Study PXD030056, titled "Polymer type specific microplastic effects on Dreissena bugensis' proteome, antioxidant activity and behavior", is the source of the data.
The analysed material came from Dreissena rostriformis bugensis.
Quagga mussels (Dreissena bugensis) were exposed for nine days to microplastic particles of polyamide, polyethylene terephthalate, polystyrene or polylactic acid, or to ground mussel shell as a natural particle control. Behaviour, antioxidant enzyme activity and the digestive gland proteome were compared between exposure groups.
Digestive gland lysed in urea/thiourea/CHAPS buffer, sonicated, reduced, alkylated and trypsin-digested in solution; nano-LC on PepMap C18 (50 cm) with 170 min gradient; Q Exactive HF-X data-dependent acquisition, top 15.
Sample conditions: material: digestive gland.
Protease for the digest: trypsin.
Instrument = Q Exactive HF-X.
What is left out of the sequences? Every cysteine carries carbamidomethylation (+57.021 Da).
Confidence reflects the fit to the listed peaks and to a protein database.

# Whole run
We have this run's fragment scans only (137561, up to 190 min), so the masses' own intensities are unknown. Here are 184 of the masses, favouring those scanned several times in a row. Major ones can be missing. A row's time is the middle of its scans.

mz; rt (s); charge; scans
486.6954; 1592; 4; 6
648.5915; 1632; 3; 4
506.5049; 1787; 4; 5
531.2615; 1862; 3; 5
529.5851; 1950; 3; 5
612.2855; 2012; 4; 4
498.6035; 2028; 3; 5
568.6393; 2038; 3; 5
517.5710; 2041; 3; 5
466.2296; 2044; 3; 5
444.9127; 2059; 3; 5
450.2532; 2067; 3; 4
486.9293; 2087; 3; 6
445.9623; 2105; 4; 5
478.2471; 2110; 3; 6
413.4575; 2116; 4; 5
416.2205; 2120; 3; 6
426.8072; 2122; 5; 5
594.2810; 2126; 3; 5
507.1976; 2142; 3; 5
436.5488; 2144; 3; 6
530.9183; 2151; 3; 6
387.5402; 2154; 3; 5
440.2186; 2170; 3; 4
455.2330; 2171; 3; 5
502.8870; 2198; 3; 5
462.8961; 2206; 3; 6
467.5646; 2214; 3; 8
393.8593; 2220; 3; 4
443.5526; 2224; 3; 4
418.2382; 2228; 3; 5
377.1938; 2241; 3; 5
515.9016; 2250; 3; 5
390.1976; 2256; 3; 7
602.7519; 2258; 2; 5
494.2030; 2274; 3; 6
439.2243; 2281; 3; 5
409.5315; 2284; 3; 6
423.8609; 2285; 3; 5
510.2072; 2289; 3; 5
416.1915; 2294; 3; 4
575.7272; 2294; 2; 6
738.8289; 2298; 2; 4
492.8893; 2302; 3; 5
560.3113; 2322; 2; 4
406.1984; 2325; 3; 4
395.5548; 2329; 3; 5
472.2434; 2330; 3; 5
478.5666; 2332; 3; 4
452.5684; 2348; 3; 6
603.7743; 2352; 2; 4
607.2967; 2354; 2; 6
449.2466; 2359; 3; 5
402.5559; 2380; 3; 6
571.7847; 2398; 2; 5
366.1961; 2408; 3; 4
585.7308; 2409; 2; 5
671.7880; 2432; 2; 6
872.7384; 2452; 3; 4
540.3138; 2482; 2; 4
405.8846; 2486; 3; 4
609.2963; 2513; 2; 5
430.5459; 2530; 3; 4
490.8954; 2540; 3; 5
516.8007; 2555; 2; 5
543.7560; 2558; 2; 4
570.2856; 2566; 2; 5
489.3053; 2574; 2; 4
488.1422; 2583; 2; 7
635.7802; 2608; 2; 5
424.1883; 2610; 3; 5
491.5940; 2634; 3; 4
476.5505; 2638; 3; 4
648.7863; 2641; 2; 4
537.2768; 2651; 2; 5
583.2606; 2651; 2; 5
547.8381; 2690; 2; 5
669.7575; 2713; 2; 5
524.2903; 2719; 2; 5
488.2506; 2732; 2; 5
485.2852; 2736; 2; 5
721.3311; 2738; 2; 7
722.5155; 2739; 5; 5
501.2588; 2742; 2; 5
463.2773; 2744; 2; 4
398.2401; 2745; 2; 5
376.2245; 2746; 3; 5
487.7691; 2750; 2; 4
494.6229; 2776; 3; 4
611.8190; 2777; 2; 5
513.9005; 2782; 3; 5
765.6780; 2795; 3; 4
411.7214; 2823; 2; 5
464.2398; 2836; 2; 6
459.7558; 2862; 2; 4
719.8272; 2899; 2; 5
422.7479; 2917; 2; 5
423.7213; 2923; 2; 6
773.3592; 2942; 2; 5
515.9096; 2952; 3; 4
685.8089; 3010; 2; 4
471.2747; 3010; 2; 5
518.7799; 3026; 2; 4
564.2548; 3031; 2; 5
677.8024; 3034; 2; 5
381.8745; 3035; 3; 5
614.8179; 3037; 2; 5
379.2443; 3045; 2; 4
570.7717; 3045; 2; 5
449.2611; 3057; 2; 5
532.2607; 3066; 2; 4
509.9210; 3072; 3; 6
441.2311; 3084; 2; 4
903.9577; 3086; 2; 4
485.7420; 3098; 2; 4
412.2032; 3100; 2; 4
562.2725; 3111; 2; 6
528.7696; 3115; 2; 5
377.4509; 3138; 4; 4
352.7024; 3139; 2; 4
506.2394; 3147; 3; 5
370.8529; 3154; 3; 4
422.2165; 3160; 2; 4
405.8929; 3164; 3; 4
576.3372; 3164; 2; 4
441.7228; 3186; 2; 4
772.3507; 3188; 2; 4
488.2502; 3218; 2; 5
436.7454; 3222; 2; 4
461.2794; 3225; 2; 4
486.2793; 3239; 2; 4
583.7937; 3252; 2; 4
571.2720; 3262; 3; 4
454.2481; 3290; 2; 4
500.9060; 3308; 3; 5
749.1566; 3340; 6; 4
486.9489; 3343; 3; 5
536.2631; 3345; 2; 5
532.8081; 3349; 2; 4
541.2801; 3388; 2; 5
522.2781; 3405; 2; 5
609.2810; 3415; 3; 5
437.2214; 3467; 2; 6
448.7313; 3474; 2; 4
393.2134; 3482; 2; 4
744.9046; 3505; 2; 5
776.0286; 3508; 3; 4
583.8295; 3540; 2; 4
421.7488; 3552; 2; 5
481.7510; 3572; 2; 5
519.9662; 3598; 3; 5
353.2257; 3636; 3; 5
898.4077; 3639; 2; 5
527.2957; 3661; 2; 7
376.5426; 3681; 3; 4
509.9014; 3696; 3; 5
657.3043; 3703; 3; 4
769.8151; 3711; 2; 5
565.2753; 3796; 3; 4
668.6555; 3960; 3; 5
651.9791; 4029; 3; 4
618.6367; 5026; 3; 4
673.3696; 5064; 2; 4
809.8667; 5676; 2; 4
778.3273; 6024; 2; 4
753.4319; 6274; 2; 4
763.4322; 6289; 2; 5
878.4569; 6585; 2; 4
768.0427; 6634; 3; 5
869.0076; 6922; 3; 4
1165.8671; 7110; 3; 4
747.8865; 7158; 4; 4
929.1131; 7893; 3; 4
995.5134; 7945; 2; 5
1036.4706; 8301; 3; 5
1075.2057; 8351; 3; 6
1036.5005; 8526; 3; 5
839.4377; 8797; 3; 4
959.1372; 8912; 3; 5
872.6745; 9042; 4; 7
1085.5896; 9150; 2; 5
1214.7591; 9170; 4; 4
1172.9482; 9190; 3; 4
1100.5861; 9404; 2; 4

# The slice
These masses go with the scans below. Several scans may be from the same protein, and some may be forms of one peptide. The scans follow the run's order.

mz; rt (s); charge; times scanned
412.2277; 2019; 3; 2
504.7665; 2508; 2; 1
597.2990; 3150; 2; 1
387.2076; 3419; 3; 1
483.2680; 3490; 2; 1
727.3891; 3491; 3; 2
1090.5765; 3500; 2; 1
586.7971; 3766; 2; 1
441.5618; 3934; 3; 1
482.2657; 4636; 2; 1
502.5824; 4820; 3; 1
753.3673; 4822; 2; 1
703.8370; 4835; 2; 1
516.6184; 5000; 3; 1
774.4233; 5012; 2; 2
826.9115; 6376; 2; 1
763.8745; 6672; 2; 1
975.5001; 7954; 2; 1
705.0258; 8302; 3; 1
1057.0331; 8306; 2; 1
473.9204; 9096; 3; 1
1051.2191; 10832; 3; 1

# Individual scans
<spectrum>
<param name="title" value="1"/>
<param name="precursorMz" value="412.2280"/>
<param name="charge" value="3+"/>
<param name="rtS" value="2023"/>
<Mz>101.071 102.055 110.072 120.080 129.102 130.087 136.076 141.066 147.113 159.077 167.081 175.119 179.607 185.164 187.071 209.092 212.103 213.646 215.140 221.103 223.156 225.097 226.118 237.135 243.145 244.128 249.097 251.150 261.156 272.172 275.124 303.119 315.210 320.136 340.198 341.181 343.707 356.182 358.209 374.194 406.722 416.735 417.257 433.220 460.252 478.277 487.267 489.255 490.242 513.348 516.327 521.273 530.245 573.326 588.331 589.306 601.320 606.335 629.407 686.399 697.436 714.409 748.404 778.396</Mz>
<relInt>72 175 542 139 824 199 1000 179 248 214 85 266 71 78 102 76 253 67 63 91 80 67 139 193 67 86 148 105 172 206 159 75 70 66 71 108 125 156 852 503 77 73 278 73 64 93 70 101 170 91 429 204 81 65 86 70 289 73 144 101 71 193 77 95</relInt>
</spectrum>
Best candidate: VHHIGGLYPNK
Reliability: 0.99
Fragment ions:
* 147.113 = y1+ +K
* 261.156 = y2+ +N
* 358.209 = y3+ +P
* 179.607 = y3++
* 521.273 = y4+ +Y
* 748.404 = y7+ +GGL
* 237.135 = b2+ +VH
* 374.194 = b3+ +H
* 601.320 = b6+ +IGG
* 714.409 = b7+ +L
* 129.102 = y1-H2O+
* 130.087 = y1-NH3+
* 243.145 = y2-H2O+
* 244.128 = y2-NH3+
* 340.198 = y3-H2O+
* 341.181 = y3-NH3+
* 356.182 = b3-H2O+
* 573.326 = a6+
* 212.103 = internal PN
* 223.156 = internal HI-CO
* 251.150 = internal HI
* 275.124 = internal HH
* 110.072 = immonium H
* 136.076 = immonium Y

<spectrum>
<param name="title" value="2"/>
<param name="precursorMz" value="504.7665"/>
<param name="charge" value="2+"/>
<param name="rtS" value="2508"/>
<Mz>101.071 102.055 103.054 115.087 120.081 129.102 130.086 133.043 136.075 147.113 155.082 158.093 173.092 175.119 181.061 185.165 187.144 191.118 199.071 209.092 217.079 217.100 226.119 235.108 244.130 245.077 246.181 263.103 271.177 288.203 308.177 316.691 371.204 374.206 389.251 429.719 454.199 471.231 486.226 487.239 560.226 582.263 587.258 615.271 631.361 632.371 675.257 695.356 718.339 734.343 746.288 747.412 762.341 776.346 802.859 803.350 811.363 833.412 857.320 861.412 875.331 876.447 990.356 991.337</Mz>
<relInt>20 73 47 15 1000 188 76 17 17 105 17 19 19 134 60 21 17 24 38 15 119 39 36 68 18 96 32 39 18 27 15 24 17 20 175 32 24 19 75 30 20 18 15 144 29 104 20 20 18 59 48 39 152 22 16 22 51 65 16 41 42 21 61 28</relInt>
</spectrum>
Best candidate: RVDDEFVK via the M+1 peak
Reliability: 0.90
Fragment ions:
* 147.113 = y1+ +K
* 246.181 = y2+ +V
* 371.204 = b3+ +RVD
* 486.226 = b4+ +D
* 615.271 = b5+ +E
* 762.341 = b6+ +F
* 861.412 = b7+ +V
* 129.102 = y1-H2O+
* 130.086 = y1-NH3+
* 734.343 = y6-H2O+
* 833.412 = y7-H2O+
* 235.108 = b4-NH3++
* 245.077 = internal DE
* 102.055 = immonium E
* 120.081 = immonium F

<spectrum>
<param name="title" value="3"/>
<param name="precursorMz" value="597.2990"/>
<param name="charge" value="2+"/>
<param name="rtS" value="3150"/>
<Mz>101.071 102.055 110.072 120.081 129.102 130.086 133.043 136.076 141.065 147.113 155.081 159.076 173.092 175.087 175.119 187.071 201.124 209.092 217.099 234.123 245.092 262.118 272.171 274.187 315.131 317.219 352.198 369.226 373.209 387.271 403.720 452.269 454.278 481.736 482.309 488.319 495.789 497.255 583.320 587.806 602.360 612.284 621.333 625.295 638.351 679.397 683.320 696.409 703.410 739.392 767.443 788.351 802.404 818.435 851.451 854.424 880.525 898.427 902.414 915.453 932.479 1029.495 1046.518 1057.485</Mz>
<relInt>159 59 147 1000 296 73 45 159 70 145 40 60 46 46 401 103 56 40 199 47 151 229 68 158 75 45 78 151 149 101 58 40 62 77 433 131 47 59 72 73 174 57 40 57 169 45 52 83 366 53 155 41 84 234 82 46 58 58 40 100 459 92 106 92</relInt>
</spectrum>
Best candidate: FNNDTNTIVR
Reliability: 0.99
Fragment ions:
* 175.119 = y1+ +R
* 274.187 = y2+ +V
* 387.271 = y3+ +I
* 488.319 = y4+ +T
* 602.360 = y5+ +N
* 703.410 = y6+ +T
* 818.435 = y7+ +D
* 932.479 = y8+ +N
* 1046.518 = y9+ +N
* 262.118 = b2+ +FN
* 915.453 = y8-NH3+
* 1029.495 = y9-NH3+
* 245.092 = b2-NH3+
* 234.123 = a2+
* 120.081 = immonium F

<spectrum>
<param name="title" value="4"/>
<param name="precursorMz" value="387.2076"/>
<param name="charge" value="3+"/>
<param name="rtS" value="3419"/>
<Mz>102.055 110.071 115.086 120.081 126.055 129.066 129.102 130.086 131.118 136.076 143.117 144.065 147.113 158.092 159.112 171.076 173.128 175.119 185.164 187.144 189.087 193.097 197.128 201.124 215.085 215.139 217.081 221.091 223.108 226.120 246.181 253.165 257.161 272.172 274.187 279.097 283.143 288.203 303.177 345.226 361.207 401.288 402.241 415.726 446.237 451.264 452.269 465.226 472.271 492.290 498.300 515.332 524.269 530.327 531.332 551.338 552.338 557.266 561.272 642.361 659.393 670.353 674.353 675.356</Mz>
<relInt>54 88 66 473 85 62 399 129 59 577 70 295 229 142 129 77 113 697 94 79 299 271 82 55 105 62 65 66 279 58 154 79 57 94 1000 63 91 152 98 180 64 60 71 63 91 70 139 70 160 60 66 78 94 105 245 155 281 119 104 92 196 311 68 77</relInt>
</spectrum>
Best candidate: DTIRIDGDVR
Reliability: 0.99
Fragment ions:
* 175.119 = y1+ +R
* 274.187 = y2+ +V
* 446.237 = y4+ +GD
* 561.272 = y5+ +D
* 674.353 = y6+ +I
* 415.726 = y7++ +R
* 472.271 = y8++ +I
* 217.081 = b2+ +DT
* 158.092 = y1-NH3+
* 257.161 = y2-NH3+
* 189.087 = a2+

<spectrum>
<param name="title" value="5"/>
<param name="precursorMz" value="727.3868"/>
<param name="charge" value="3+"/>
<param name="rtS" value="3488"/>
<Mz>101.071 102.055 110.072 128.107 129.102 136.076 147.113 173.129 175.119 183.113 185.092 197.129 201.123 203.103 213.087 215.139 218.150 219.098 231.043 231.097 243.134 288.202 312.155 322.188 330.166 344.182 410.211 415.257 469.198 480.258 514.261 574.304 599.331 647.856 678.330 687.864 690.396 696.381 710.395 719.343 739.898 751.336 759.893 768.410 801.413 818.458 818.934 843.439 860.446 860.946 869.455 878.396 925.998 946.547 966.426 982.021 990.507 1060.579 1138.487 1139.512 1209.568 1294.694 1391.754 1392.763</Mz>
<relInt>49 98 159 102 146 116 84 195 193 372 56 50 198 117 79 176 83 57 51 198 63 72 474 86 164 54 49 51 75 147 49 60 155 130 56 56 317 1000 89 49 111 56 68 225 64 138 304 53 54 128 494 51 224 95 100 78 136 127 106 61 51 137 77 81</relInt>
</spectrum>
Best candidate: VTEITTGSPPHNKQPIFGTR
Reliability: 0.90
Fragment ions:
* 175.119 = y1+ +R
* 480.258 = y4+ +FGT
* 690.396 = y6+ +PI
* 818.458 = y7+ +Q
* 946.547 = y8+ +K
* 1060.579 = y9+ +N
* 599.331 = y10++ +H
* 1294.694 = y11+ +P
* 647.856 = y11++
* 1391.754 = y12+ +P
* 696.381 = y12++
* 739.898 = y13++ +S
* 768.410 = y14++ +G
* 818.934 = y15++ +T
* 869.455 = y16++ +T
* 925.998 = y17++ +I
* 201.123 = b2+ +VT
* 330.166 = b3+ +E
* 687.864 = y12-NH3++
* 759.893 = y14-NH3++
* 860.446 = y16-H2O++
* 860.946 = y16-NH3++
* 183.113 = b2-H2O+
* 312.155 = b3-H2O+
* 173.129 = a2+
* 185.092 = internal SP
* 197.129 = internal IT-H2O
* 203.103 = internal TT
* 213.087 = internal TE-H2O
* 215.139 = internal IT
* 231.097 = internal TE
* 243.134 = internal EI
* 344.182 = internal TEI
* 101.071 = immonium Q
* 102.055 = immonium E
* 110.072 = immonium H
* 1392.763 = y12+ iso1

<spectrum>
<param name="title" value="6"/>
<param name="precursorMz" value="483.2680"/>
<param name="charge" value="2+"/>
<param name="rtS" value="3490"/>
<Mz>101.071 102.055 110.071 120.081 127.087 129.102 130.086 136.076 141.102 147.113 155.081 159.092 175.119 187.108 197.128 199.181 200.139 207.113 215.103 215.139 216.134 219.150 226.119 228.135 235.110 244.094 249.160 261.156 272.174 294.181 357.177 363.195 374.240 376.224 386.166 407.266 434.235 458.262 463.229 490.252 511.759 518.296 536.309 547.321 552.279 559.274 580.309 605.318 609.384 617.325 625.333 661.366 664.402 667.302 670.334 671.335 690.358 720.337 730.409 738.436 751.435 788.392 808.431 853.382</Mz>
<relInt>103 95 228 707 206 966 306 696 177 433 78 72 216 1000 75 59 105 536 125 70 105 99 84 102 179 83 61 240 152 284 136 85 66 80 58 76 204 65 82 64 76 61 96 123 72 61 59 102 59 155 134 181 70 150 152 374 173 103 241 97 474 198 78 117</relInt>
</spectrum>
Best candidate: DVSKELFK
Reliability: 0.95
Fragment ions:
* 147.113 = y1+ +K
* 294.181 = y2+ +F
* 407.266 = y3+ +L
* 536.309 = y4+ +E
* 664.402 = y5+ +K
* 751.435 = y6+ +S
* 376.224 = y6++
* 215.103 = b2+ +DV
* 559.274 = b5+ +SKE
* 129.102 = y1-H2O+
* 130.086 = y1-NH3+
* 518.296 = y4-H2O+
* 187.108 = a2+
* 458.262 = internal SKEL
* 102.055 = immonium E
* 120.081 = immonium F

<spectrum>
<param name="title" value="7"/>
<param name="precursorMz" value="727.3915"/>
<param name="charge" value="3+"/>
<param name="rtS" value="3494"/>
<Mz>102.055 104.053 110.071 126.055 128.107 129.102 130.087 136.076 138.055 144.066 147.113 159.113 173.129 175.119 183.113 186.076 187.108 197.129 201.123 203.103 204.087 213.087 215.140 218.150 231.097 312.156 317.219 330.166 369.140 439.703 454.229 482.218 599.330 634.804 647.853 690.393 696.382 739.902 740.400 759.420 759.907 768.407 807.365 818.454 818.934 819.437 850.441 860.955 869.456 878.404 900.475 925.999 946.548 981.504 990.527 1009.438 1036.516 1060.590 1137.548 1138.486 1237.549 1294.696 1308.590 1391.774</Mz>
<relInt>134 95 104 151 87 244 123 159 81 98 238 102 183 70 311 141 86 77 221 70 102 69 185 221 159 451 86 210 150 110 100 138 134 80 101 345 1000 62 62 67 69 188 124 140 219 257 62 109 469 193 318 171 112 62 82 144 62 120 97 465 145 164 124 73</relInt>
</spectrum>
The same precursor as scan 5 and at about the same time. Recurring here: scan 5's y11+, y11++, y12++, y13++, y14++, y15++, y16++ and y17++.
Best candidate: VTEITTGSPPHNKQPIFGTR
Reliability: 0.90
Fragment ions:
* 175.119 = y1+ +R
* 690.393 = y6+
* 818.454 = y7+ +Q
* 946.548 = y8+ +K
* 1060.590 = y9+ +N
* 599.330 = y10++ +H
* 1294.696 = y11+ +P
* 647.853 = y11++
* 696.382 = y12++ +P
* 739.902 = y13++ +S
* 768.407 = y14++ +G
* 818.934 = y15++ +T
* 869.456 = y16++ +T
* 925.999 = y17++ +I
* 990.527 = y18++ +E
* 201.123 = b2+ +VT
* 330.166 = b3+ +E
* 981.504 = y18-H2O++
* 183.113 = b2-H2O+
* 312.156 = b3-H2O+
* 173.129 = a2+
* 197.129 = internal IT-H2O
* 203.103 = internal TT
* 213.087 = internal TE-H2O
* 215.140 = internal IT
* 231.097 = internal TE
* 102.055 = immonium E
* 110.071 = immonium H
* 740.400 = y13++ iso1
* 819.437 = y15++ iso1

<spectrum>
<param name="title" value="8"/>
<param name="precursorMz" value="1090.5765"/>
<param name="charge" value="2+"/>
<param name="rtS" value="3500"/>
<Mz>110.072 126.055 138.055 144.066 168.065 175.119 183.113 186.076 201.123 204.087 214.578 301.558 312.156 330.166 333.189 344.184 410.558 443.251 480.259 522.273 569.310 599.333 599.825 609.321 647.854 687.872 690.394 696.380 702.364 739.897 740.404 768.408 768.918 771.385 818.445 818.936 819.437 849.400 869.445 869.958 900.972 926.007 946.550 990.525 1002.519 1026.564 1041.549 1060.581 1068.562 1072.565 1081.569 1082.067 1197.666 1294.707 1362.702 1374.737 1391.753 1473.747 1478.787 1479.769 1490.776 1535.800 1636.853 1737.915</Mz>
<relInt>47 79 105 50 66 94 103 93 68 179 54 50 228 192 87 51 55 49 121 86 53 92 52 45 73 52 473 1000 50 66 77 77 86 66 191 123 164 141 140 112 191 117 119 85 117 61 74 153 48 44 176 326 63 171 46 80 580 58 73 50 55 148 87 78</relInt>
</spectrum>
Same neutral mass as scan 5, at another charge and at about the same time. Shared peaks include scan 5's y11++, y12+, y12++, y13++, y14++, y15++, y16++ and y17++.
Best candidate: VTEITTGSPPHNKQPIFGTR
Reliability: 0.90
Fragment ions:
* 175.119 = y1+ +R
* 333.189 = y3+ +GT
* 480.259 = y4+ +F
* 690.394 = y6+ +PI
* 818.445 = y7+ +Q
* 946.550 = y8+ +K
* 1060.581 = y9+ +N
* 1197.666 = y10+ +H
* 599.333 = y10++
* 1294.707 = y11+ +P
* 647.854 = y11++
* 1391.753 = y12+ +P
* 696.380 = y12++
* 1478.787 = y13+ +S
* 739.897 = y13++
* 1535.800 = y14+ +G
* 768.408 = y14++
* 1636.853 = y15+ +T
* 818.936 = y15++
* 1737.915 = y16+ +T
* 869.445 = y16++
* 926.007 = y17++ +I
* 990.525 = y18++ +E
* 201.123 = b2+ +VT
* 330.166 = b3+ +E
* 443.251 = b4+ +I
* 702.364 = b7+ +TTG
* 1362.702 = b13+
* 1490.776 = b14+ +Q
* 1374.737 = y12-NH3+
* 687.872 = y12-NH3++
* 183.113 = b2-H2O+
* 312.156 = b3-H2O+
* 771.385 = b8-H2O+
* 1473.747 = b14-NH3+
* 1081.569 = precursor-H2O++
* 1082.067 = precursor-NH3++
* 344.184 = internal TEI
* 110.072 = immonium H
* 740.404 = y13++ iso1
* 819.437 = y15++ iso1

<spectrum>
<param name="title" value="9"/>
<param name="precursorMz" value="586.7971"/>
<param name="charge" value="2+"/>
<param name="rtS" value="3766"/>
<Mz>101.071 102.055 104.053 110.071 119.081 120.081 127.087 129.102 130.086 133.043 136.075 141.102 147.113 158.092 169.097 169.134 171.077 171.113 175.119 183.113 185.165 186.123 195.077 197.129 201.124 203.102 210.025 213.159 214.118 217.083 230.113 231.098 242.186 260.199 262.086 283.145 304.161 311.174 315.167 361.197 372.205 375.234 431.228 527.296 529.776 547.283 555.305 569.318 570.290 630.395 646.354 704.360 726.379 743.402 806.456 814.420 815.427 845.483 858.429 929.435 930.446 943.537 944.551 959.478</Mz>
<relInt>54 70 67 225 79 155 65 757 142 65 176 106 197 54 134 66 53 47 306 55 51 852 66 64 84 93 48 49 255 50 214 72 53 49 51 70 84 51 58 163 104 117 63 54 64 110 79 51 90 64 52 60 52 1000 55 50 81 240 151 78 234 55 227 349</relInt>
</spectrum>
Best candidate: NVTDPVGDVTR
Reliability: 0.99
Fragment ions:
* 175.119 = y1+ +R
* 375.234 = y3+ +VT
* 547.283 = y5+ +GD
* 646.354 = y6+ +V
* 743.402 = y7+ +P
* 372.205 = y7++
* 858.429 = y8+ +D
* 959.478 = y9+ +T
* 529.776 = y10++ +V
* 214.118 = b2+ +NV
* 315.167 = b3+ +T
* 158.092 = y1-NH3+
* 726.379 = y7-NH3+
* 186.123 = a2+

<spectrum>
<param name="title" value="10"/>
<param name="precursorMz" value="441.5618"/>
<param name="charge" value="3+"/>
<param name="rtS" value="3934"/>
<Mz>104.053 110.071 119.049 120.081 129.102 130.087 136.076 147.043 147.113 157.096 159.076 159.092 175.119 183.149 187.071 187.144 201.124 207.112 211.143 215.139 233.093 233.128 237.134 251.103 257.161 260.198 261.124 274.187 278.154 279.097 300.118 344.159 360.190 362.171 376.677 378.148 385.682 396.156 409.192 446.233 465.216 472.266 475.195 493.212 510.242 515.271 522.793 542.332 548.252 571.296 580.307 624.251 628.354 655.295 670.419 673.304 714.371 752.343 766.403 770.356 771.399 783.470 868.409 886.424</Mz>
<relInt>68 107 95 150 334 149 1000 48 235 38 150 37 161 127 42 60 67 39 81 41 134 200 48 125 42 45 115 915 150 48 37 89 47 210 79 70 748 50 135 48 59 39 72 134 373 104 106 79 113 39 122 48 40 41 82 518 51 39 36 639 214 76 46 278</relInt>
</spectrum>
Compared with scan 4, this peptide measures about 163.06 Da heavier. Recurring here: scan 4's y1+, y2+, y4+ and y8++.
Best candidate: YDTIRIDGDVR
Reliability: 0.99
Fragment ions:
* 175.119 = y1+ +R
* 274.187 = y2+ +V
* 446.233 = y4+ +GD
* 472.266 = y8++
* 522.793 = y9++ +T
* 580.307 = y10++ +D
* 279.097 = b2+ +YD
* 257.161 = y2-NH3+
* 571.296 = y10-H2O++
* 251.103 = a2+
* 136.076 = immonium Y

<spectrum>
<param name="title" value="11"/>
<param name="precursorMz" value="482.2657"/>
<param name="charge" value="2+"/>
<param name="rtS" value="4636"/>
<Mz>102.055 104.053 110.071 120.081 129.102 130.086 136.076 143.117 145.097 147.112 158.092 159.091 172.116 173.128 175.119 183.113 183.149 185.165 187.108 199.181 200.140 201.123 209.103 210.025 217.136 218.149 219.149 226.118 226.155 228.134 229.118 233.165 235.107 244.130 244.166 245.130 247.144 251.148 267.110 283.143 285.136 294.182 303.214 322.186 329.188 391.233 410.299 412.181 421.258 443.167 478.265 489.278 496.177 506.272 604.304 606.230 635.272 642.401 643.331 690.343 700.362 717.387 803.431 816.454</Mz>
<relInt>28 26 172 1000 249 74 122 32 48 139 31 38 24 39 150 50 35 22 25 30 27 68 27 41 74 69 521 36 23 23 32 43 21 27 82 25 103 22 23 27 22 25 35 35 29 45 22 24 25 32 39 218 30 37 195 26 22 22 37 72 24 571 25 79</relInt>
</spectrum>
Best candidate: FVLDNSIR
Reliability: 0.99
Fragment ions:
* 175.119 = y1+ +R
* 489.278 = y4+ +NSI
* 604.304 = y5+ +D
* 717.387 = y6+ +L
* 816.454 = y7+ +V
* 247.144 = b2+ +FV
* 158.092 = y1-NH3+
* 700.362 = y6-NH3+
* 219.149 = a2+
* 173.128 = internal SI-CO
* 183.113 = internal SI-H2O
* 201.123 = internal SI
* 229.118 = internal LD
* 120.081 = immonium F

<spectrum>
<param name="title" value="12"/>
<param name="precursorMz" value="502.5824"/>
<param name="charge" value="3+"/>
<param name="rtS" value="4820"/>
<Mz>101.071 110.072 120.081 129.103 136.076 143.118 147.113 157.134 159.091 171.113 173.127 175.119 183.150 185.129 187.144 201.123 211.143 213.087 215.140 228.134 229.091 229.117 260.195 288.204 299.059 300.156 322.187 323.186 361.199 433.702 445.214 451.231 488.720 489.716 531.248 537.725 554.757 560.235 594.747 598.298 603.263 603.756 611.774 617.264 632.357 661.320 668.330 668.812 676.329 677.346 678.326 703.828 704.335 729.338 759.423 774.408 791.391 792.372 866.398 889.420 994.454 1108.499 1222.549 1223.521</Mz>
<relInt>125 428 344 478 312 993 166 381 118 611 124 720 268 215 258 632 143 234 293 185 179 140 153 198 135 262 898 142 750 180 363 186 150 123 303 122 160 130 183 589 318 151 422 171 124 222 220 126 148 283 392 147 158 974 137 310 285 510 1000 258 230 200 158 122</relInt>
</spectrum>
Best candidate: VAINNQHMFEFR
Reliability: 0.99
Fragment ions:
* 175.119 = y1+ +R
* 322.187 = y2+ +F
* 451.231 = y3+ +E
* 598.298 = y4+ +F
* 729.338 = y5+ +M
* 866.398 = y6+ +H
* 433.702 = y6++
* 994.454 = y7+ +Q
* 1108.499 = y8+ +N
* 554.757 = y8++
* 1222.549 = y9+ +N
* 611.774 = y9++
* 171.113 = b2+ +VA
* 603.263 = y9-NH3++
* 143.118 = a2+
* 157.134 = internal AI-CO
* 185.129 = internal AI
* 228.134 = internal IN
* 229.091 = internal NN
* 101.071 = immonium Q
* 110.072 = immonium H
* 120.081 = immonium F

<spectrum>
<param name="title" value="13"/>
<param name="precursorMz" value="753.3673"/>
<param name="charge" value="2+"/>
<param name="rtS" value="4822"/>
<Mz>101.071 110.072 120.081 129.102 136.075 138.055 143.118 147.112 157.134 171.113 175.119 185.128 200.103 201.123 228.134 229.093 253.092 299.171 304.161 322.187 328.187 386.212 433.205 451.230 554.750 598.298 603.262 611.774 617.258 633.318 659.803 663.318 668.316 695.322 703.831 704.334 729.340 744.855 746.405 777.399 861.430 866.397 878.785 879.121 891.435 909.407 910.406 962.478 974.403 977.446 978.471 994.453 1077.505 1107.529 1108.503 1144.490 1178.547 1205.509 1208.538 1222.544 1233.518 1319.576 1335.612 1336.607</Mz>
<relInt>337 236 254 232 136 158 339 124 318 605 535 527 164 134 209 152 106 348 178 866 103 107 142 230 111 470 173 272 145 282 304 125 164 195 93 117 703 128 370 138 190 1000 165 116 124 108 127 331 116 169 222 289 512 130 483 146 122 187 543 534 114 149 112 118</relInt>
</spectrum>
Same neutral mass as scan 12, in a different charge state and at about the same time. Shared peaks include that scan's y4+, y5+, y6+, y7+, y8+, y8++, y9+ and y9++.
Best candidate: VAINNQHMFEFR
Reliability: 0.99
Fragment ions:
* 175.119 = y1+ +R
* 322.187 = y2+ +F
* 451.230 = y3+ +E
* 598.298 = y4+ +F
* 729.340 = y5+ +M
* 866.397 = y6+ +H
* 994.453 = y7+ +Q
* 1108.503 = y8+ +N
* 554.750 = y8++
* 1222.544 = y9+ +N
* 611.774 = y9++
* 1335.612 = y10+ +I
* 668.316 = y10++
* 703.831 = y11++ +A
* 171.113 = b2+ +VA
* 777.399 = b7+
* 1205.509 = y9-NH3+
* 603.262 = y9-NH3++
* 659.803 = y10-NH3++
* 695.322 = y11-NH3++
* 143.118 = a2+
* 744.855 = precursor-NH3++
* 157.134 = internal AI-CO
* 185.128 = internal AI
* 228.134 = internal IN
* 229.093 = internal NN
* 101.071 = immonium Q
* 110.072 = immonium H
* 120.081 = immonium F
* 704.334 = y11++ iso1
Probably co-isolated: VAQMDTDLSIEER/2 at m/z 753.86, with b3+ 299.171, y2+ 304.161, y3+ 433.205, y5+ 633.318, y6+ 746.405, y7+ 861.430, y8+ 962.478, y9+ 1077.505, y10+ 1208.538, y11+ 1336.607

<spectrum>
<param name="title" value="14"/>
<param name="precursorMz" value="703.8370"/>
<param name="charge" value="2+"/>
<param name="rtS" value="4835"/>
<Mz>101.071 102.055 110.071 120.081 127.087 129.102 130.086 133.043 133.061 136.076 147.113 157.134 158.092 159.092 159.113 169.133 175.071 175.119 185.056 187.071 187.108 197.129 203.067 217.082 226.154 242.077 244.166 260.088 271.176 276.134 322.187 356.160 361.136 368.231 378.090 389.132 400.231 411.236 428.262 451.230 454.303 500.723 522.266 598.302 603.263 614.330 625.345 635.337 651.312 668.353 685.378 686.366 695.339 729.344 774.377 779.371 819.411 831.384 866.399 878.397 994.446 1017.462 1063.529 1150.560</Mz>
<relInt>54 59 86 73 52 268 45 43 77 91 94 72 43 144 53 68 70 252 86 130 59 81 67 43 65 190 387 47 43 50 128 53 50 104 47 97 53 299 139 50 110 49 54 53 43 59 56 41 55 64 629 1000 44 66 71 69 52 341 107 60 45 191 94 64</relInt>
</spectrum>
Compared with scan 13, the neutral mass is about 99.06 Da lighter. The peaks in common include that scan's y1+, y2+, y3+, y4+, y5+, y6+ and y7+.
Best candidate: AINNQHMFEFR
Reliability: 0.90
Fragment ions:
* 175.119 = y1+ +R
* 322.187 = y2+ +F
* 451.230 = y3+ +E
* 598.302 = y4+ +F
* 729.344 = y5+ +M
* 866.399 = y6+ +H
* 994.446 = y7+ +Q
* 158.092 = y1-NH3+
* 603.263 = y9-NH3++
* 157.134 = a2+
* 271.176 = a3+
* 101.071 = immonium Q
* 102.055 = immonium E
* 110.071 = immonium H
* 120.081 = immonium F

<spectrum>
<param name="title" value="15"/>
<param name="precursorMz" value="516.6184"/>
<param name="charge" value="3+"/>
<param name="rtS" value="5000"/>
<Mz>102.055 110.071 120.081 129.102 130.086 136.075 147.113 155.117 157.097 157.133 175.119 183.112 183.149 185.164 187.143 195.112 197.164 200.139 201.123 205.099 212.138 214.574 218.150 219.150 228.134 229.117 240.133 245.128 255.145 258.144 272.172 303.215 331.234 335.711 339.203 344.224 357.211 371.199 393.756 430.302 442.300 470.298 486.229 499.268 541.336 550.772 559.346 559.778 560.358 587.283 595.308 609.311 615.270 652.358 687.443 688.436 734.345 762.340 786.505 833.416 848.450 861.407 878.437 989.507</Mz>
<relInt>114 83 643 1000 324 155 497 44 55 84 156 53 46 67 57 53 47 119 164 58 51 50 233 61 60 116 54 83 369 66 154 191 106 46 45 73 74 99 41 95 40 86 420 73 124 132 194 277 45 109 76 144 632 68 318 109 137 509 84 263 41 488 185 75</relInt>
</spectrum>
Best candidate: RVDDEFVKEVLAK
Reliability: 0.99
Fragment ions:
* 147.113 = y1+ +K
* 218.150 = y2+ +A
* 331.234 = y3+ +L
* 430.302 = y4+ +V
* 559.346 = y5+ +E
* 687.443 = y6+ +K
* 344.224 = y6++
* 786.505 = y7+ +V
* 393.756 = y7++
* 371.199 = b3+ +RVD
* 486.229 = b4+ +D
* 615.270 = b5+ +E
* 762.340 = b6+ +F
* 861.407 = b7+ +V
* 989.507 = b8+ +K
* 559.778 = b9++ +E
* 609.311 = b10++ +V
* 129.102 = y1-H2O+
* 130.086 = y1-NH3+
* 200.139 = y2-H2O+
* 201.123 = y2-NH3+
* 541.336 = y5-H2O+
* 335.711 = y6-NH3++
* 120.081 = b2-NH3++
* 550.772 = b9-H2O++
* 734.345 = a6+
* 833.416 = a7+
* 229.117 = internal EV
* 240.133 = internal KE-H2O
* 258.144 = internal KE
* 339.203 = internal VKE-H2O
* 357.211 = internal VKE
* 470.298 = internal KEVL
* 102.055 = immonium E

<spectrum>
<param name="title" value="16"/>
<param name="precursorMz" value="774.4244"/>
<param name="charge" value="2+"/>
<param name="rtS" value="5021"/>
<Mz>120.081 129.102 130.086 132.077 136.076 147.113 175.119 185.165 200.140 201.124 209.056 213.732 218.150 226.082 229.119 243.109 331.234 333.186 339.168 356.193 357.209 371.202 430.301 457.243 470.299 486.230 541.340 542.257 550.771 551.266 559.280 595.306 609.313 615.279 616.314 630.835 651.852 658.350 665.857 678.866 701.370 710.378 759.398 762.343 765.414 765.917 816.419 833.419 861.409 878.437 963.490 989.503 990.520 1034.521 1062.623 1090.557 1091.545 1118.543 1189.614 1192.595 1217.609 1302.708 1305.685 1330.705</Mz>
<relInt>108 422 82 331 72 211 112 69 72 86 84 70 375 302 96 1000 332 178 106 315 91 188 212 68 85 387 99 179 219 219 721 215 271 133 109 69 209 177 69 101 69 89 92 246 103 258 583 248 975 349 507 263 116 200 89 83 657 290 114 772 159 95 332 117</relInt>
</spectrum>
Same neutral mass as scan 15, in a different charge state and at about the same time. Shared peaks include that scan's b6+, b7+, b8+, b10++, y1+, y2+, y3+ and y4+.
Best candidate: RVDDEFVKEVLAK
Reliability: 0.99
Fragment ions:
* 147.113 = y1+ +K
* 218.150 = y2+ +A
* 331.234 = y3+ +L
* 430.301 = y4+ +V
* 1062.623 = y9+
* 371.202 = b3+ +RVD
* 486.230 = b4+ +D
* 615.279 = b5+ +E
* 762.343 = b6+ +F
* 861.409 = b7+ +V
* 989.503 = b8+ +K
* 1118.543 = b9+ +E
* 1217.609 = b10+ +V
* 609.313 = b10++
* 1330.705 = b11+ +L
* 665.857 = b11++
* 701.370 = b12++ +A
* 129.102 = y1-H2O+
* 130.086 = y1-NH3+
* 200.140 = y2-H2O+
* 201.124 = y2-NH3+
* 541.340 = y5-H2O+
* 550.771 = b9-H2O++
* 551.266 = b9-NH3++
* 833.419 = a7+
* 1090.557 = a9+
* 1189.614 = a10+
* 1302.708 = a11+
* 765.414 = precursor-H2O++
* 765.917 = precursor-NH3++
* 470.299 = internal KEVL
* 120.081 = immonium F

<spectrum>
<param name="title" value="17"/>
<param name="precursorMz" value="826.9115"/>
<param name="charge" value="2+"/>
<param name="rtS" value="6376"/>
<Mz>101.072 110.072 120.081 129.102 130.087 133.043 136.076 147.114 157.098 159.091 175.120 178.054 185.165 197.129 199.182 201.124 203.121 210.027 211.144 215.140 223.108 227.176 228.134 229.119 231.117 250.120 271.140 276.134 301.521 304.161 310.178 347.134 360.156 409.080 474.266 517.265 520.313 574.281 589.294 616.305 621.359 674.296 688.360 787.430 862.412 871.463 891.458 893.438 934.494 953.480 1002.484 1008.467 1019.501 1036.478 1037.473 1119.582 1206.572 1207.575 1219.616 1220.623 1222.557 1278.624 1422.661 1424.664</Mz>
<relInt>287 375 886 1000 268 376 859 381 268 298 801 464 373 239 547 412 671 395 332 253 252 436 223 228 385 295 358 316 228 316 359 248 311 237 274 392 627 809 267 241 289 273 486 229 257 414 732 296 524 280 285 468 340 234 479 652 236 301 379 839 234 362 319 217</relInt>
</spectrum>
Best candidate: GVNYSIQGFLGPSGEK
Reliability: 0.90
Fragment ions:
* 147.114 = y1+ +K
* 517.265 = y5+
* 574.281 = y6+ +G
* 891.458 = y9+ +GFL
* 1019.501 = y10+ +Q
* 1219.616 = y12+ +SI
* 157.098 = b2+ +GV
* 271.140 = b3+ +N
* 130.087 = y1-NH3+
* 1002.484 = y10-NH3+
* 616.305 = b6-H2O+
* 129.102 = a2+
* 101.072 = immonium Q
* 120.081 = immonium F
* 136.076 = immonium Y

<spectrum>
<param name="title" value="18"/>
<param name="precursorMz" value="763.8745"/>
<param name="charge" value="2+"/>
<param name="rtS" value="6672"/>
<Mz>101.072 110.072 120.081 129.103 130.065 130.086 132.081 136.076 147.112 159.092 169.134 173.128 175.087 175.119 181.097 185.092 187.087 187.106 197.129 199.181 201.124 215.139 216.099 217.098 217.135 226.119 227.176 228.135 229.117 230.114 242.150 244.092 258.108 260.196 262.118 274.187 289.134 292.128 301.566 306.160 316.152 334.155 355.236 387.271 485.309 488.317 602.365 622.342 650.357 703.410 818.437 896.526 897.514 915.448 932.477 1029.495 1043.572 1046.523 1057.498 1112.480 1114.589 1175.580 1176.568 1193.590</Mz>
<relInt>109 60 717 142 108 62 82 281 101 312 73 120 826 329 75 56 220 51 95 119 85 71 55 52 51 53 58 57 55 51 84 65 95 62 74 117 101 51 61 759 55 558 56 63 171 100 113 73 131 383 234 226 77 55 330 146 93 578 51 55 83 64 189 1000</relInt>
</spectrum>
Relative to scan 3, the neutral mass is about 333.15 Da heavier. The peaks in common include scan 3's y2+, y3+, y4+, y5+, y6+, y7+, y8+ and y9+.
Best candidate: FWFNNDTNTIVR
Reliability: 0.99
Fragment ions:
* 175.119 = y1+ +R
* 274.187 = y2+ +V
* 387.271 = y3+ +I
* 488.317 = y4+ +T
* 602.365 = y5+ +N
* 703.410 = y6+ +T
* 818.437 = y7+ +D
* 932.477 = y8+ +N
* 1046.523 = y9+ +N
* 1193.590 = y10+ +F
* 334.155 = b2+ +FW
* 915.448 = y8-NH3+
* 1029.495 = y9-NH3+
* 1175.580 = y10-H2O+
* 1176.568 = y10-NH3+
* 306.160 = a2+
* 197.129 = internal TI-H2O
* 215.139 = internal TI
* 216.099 = internal TN
* 262.118 = internal FN
* 120.081 = immonium F
* 159.092 = immonium W

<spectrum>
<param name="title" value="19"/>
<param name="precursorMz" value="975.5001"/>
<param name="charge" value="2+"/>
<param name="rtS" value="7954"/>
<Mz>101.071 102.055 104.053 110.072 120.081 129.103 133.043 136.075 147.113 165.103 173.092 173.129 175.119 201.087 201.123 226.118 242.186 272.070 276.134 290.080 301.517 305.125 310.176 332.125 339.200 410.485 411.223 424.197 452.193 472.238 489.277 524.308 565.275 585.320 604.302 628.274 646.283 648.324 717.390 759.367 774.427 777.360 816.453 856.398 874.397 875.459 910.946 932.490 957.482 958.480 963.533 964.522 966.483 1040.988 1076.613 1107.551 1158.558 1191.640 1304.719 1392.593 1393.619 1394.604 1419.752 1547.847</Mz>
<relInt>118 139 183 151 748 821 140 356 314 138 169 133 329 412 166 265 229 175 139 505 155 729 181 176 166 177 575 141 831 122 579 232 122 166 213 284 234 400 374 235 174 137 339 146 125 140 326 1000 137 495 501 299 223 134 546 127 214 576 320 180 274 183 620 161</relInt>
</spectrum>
Relative to scan 11, the neutral mass is about 986.47 Da heavier. Shared peaks include scan 11's y1+, y4+, y5+, y6+ and y7+.
Best candidate: ECLKDLDLFVLDNSIR
Reliability: 0.99
Fragment ions:
* 175.119 = y1+ +R
* 489.277 = y4+ +NSI
* 604.302 = y5+ +D
* 717.390 = y6+ +L
* 816.453 = y7+ +V
* 963.533 = y8+ +F
* 1076.613 = y9+ +L
* 1191.640 = y10+ +D
* 1304.719 = y11+ +L
* 1419.752 = y12+ +D
* 1547.847 = y13+ +K
* 774.427 = y13++
* 290.080 = b2+ +EC
* 646.283 = b5+ +LKD
* 759.367 = b6+ +L
* 874.397 = b7+ +D
* 272.070 = b2-H2O+
* 628.274 = b5-H2O+
* 856.398 = b7-H2O+
* 102.055 = a1+
* 966.483 = precursor-H2O++
* 472.238 = internal KDLD
* 120.081 = immonium F
* 133.043 = immonium C(cam)

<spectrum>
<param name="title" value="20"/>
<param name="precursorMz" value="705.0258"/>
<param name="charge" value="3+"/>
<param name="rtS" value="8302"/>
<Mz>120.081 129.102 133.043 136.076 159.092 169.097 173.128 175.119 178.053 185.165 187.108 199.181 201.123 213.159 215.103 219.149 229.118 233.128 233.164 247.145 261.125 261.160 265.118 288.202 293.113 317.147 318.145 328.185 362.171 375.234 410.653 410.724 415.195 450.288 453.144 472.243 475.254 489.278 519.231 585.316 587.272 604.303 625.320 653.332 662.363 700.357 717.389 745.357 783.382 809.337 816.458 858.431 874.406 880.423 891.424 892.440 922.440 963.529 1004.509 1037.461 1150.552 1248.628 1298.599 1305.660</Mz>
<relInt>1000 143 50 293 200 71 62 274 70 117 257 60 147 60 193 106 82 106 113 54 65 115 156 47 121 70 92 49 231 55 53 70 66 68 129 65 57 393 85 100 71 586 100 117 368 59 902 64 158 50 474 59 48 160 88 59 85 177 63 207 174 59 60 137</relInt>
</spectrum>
Relative to scan 19, this peptide measures about 163.07 Da heavier. Recurring here: that scan's y1+, y4+, y5+, y6+, y7+ and y8+. Moved by the same mass: that scan's b2+ to 453.144 (b3+ here), b5+ to 809.337 (b6+ here), b6+ to 922.440 (b7+ here), b7+ to 1037.461 (b8+ here).
Best candidate: YECLKDLDLFVLDNSIR
Reliability: 0.99
Fragment ions:
* 175.119 = y1+ +R
* 288.202 = y2+ +I
* 375.234 = y3+ +S
* 489.278 = y4+ +N
* 604.303 = y5+ +D
* 717.389 = y6+ +L
* 816.458 = y7+ +V
* 963.529 = y8+ +F
* 293.113 = b2+ +YE
* 453.144 = b3+ +C
* 809.337 = b6+ +LKD
* 922.440 = b7+ +L
* 1037.461 = b8+ +D
* 519.231 = b8++
* 1150.552 = b9+ +L
* 472.243 = y4-NH3+
* 587.272 = y5-NH3+
* 700.357 = y6-NH3+
* 265.118 = a2+
* 173.128 = internal SI-CO
* 185.165 = internal VL-CO
* 201.123 = internal SI
* 213.159 = internal VL
* 219.149 = internal FV-CO
* 229.118 = internal DL
* 233.164 = internal LF-CO
* 247.145 = internal FV
* 261.160 = internal LF
* 328.185 = internal VLD
* 475.254 = internal DLFV
* 120.081 = immonium F
* 133.043 = immonium C(cam)
* 136.076 = immonium Y

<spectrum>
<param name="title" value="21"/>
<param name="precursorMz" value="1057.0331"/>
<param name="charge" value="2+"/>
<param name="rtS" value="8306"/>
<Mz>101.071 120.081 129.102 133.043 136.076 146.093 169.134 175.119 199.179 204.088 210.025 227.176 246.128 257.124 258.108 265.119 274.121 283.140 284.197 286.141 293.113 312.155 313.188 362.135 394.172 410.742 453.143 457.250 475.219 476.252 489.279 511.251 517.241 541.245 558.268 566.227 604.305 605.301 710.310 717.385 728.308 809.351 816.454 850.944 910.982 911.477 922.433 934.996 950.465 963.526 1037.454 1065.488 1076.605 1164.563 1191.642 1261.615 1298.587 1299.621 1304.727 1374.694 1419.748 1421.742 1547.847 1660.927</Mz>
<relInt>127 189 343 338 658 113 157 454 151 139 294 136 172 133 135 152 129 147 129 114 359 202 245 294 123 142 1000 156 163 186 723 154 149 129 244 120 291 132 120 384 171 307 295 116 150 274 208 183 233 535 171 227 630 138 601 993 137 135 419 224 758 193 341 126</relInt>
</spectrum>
Same neutral mass as scan 20, in a different charge state and at about the same time. Recurring here: that scan's b7+, b8+, y1+, y4+, y5+, y6+, y7+ and y8+.
Best candidate: YECLKDLDLFVLDNSIR
Reliability: 0.99
Fragment ions:
* 175.119 = y1+ +R
* 489.279 = y4+ +NSI
* 604.305 = y5+ +D
* 717.385 = y6+ +L
* 816.454 = y7+ +V
* 963.526 = y8+ +F
* 1076.605 = y9+ +L
* 1191.642 = y10+ +D
* 1304.727 = y11+ +L
* 1419.748 = y12+ +D
* 1547.847 = y13+ +K
* 1660.927 = y14+ +L
* 910.982 = y15++ +C
* 293.113 = b2+ +YE
* 453.143 = b3+ +C
* 566.227 = b4+ +L
* 809.351 = b6+ +KD
* 922.433 = b7+ +L
* 1037.454 = b8+ +D
* 265.119 = a2+
* 246.128 = internal CL-CO
* 274.121 = internal CL
* 517.241 = internal CLKD
* 120.081 = immonium F
* 133.043 = immonium C(cam)
* 136.076 = immonium Y
* 911.477 = y15++ iso1

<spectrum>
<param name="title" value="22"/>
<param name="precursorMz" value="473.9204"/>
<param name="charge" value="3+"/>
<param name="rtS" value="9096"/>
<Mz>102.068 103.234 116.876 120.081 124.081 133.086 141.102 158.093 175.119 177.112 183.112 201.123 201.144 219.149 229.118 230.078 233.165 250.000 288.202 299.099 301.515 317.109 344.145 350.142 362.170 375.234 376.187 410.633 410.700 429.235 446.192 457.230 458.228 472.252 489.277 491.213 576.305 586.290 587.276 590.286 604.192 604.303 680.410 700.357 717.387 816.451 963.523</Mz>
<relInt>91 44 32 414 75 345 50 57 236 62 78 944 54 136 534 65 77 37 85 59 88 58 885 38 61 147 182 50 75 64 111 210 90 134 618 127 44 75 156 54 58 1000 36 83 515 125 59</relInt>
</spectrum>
Relative to scan 11, this peptide measures about 456.22 Da heavier. The peaks in common include that scan's y1+, y4+ and y6+.
Best candidate: DLDLFVLDNSIR
Reliability: 0.99
Fragment ions:
* 175.119 = y1+ +R
* 288.202 = y2+ +I
* 375.234 = y3+ +S
* 489.277 = y4+ +N
* 717.387 = y6+ +LD
* 963.523 = y8+ +FV
* 229.118 = b2+ +DL
* 344.145 = b3+ +D
* 457.230 = b4+ +L
* 604.303 = b5+ +F
* 816.451 = b7+ +VL
* 158.093 = y1-NH3+
* 472.252 = y4-NH3+
* 587.276 = y5-NH3+
* 700.357 = y6-NH3+
* 586.290 = b5-H2O+
* 201.123 = a2+
* 429.235 = a4+
* 576.305 = a5+
* 230.078 = internal DN
* 299.099 = internal DNS-H2O
* 317.109 = internal DNS
* 376.187 = internal DLF
* 120.081 = immonium F

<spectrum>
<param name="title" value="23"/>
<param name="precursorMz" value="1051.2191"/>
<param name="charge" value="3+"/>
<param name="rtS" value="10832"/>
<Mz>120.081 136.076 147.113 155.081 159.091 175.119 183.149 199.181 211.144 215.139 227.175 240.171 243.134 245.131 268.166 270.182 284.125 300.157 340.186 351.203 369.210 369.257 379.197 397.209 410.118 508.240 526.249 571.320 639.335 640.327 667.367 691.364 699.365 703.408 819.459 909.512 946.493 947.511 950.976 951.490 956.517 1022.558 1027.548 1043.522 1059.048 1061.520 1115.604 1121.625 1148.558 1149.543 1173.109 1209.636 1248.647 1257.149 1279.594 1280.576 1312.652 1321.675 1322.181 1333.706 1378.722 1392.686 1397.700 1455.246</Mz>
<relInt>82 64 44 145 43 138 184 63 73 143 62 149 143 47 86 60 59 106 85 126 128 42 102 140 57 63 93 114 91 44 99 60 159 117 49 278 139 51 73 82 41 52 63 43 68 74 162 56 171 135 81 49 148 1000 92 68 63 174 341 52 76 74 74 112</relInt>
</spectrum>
Best candidate: no peptide assigned

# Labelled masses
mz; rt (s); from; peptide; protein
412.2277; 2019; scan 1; VHHIGGLYPNK; Galectin (A0A9D4L801)
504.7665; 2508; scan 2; RVDDEFVK via the M+1 peak; Pyruvate carboxyltransferase domain-containing protein (A0A9D4CZA3)
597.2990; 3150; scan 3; FNNDTNTIVR; Galectin (A0A9D4L801)
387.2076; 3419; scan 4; DTIRIDGDVR; Galectin (A0A9D4L801)
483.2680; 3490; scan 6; DVSKELFK; Pyruvate carboxyltransferase domain-containing protein (A0A9D4CZA3)
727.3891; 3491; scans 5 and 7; VTEITTGSPPHNKQPIFGTR; -
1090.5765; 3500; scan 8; VTEITTGSPPHNKQPIFGTR; -
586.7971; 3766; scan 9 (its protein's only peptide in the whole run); NVTDPVGDVTR; UBX domain-containing protein (A0A9D3Z860) (rests on one peptide)
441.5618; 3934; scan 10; YDTIRIDGDVR; Galectin (A0A9D4L801)
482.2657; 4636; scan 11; FVLDNSIR; Pyruvate carboxyltransferase domain-containing protein (A0A9D4CZA3)
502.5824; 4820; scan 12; VAINNQHMFEFR; Galectin (A0A9D4L801)
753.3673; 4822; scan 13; VAINNQHMFEFR; Galectin (A0A9D4L801)
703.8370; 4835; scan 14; AINNQHMFEFR; Galectin (A0A9D4L801)
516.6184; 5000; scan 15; RVDDEFVKEVLAK; Pyruvate carboxyltransferase domain-containing protein (A0A9D4CZA3)
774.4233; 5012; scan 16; RVDDEFVKEVLAK; Pyruvate carboxyltransferase domain-containing protein (A0A9D4CZA3)
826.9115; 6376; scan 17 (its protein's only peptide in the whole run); GVNYSIQGFLGPSGEK; Phosphatidylserine decarboxylase proenzyme, mitochondrial (A0A9D4NA17) (rests on one peptide)
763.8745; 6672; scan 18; FWFNNDTNTIVR; Galectin (A0A9D4L801)
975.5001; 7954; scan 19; ECLKDLDLFVLDNSIR; Pyruvate carboxyltransferase domain-containing protein (A0A9D4CZA3)
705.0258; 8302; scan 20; YECLKDLDLFVLDNSIR; Pyruvate carboxyltransferase domain-containing protein (A0A9D4CZA3)
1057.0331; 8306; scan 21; YECLKDLDLFVLDNSIR; Pyruvate carboxyltransferase domain-containing protein (A0A9D4CZA3)
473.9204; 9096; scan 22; DLDLFVLDNSIR; Pyruvate carboxyltransferase domain-containing protein (A0A9D4CZA3)
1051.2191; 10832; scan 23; unknown; -

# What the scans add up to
- Scans 1, 3, 4, 10, 12, 13, 14 and 18: 7 peptides of Galectin (DPMN_096048, A0A9D4L801, Dreissena polymorpha). These scans cover residues 183-193, 231-242, 280-291 and 300-310 of its 318 residues.
- Scans 2, 6, 11, 15, 16, 19, 20, 21 and 22: 7 peptides of Pyruvate carboxyltransferase domain-containing protein (DPMN_042806, A0A9D4CZA3, Dreissena polymorpha). These scans cover residues 16-40 and 80-92 of its 438 residues.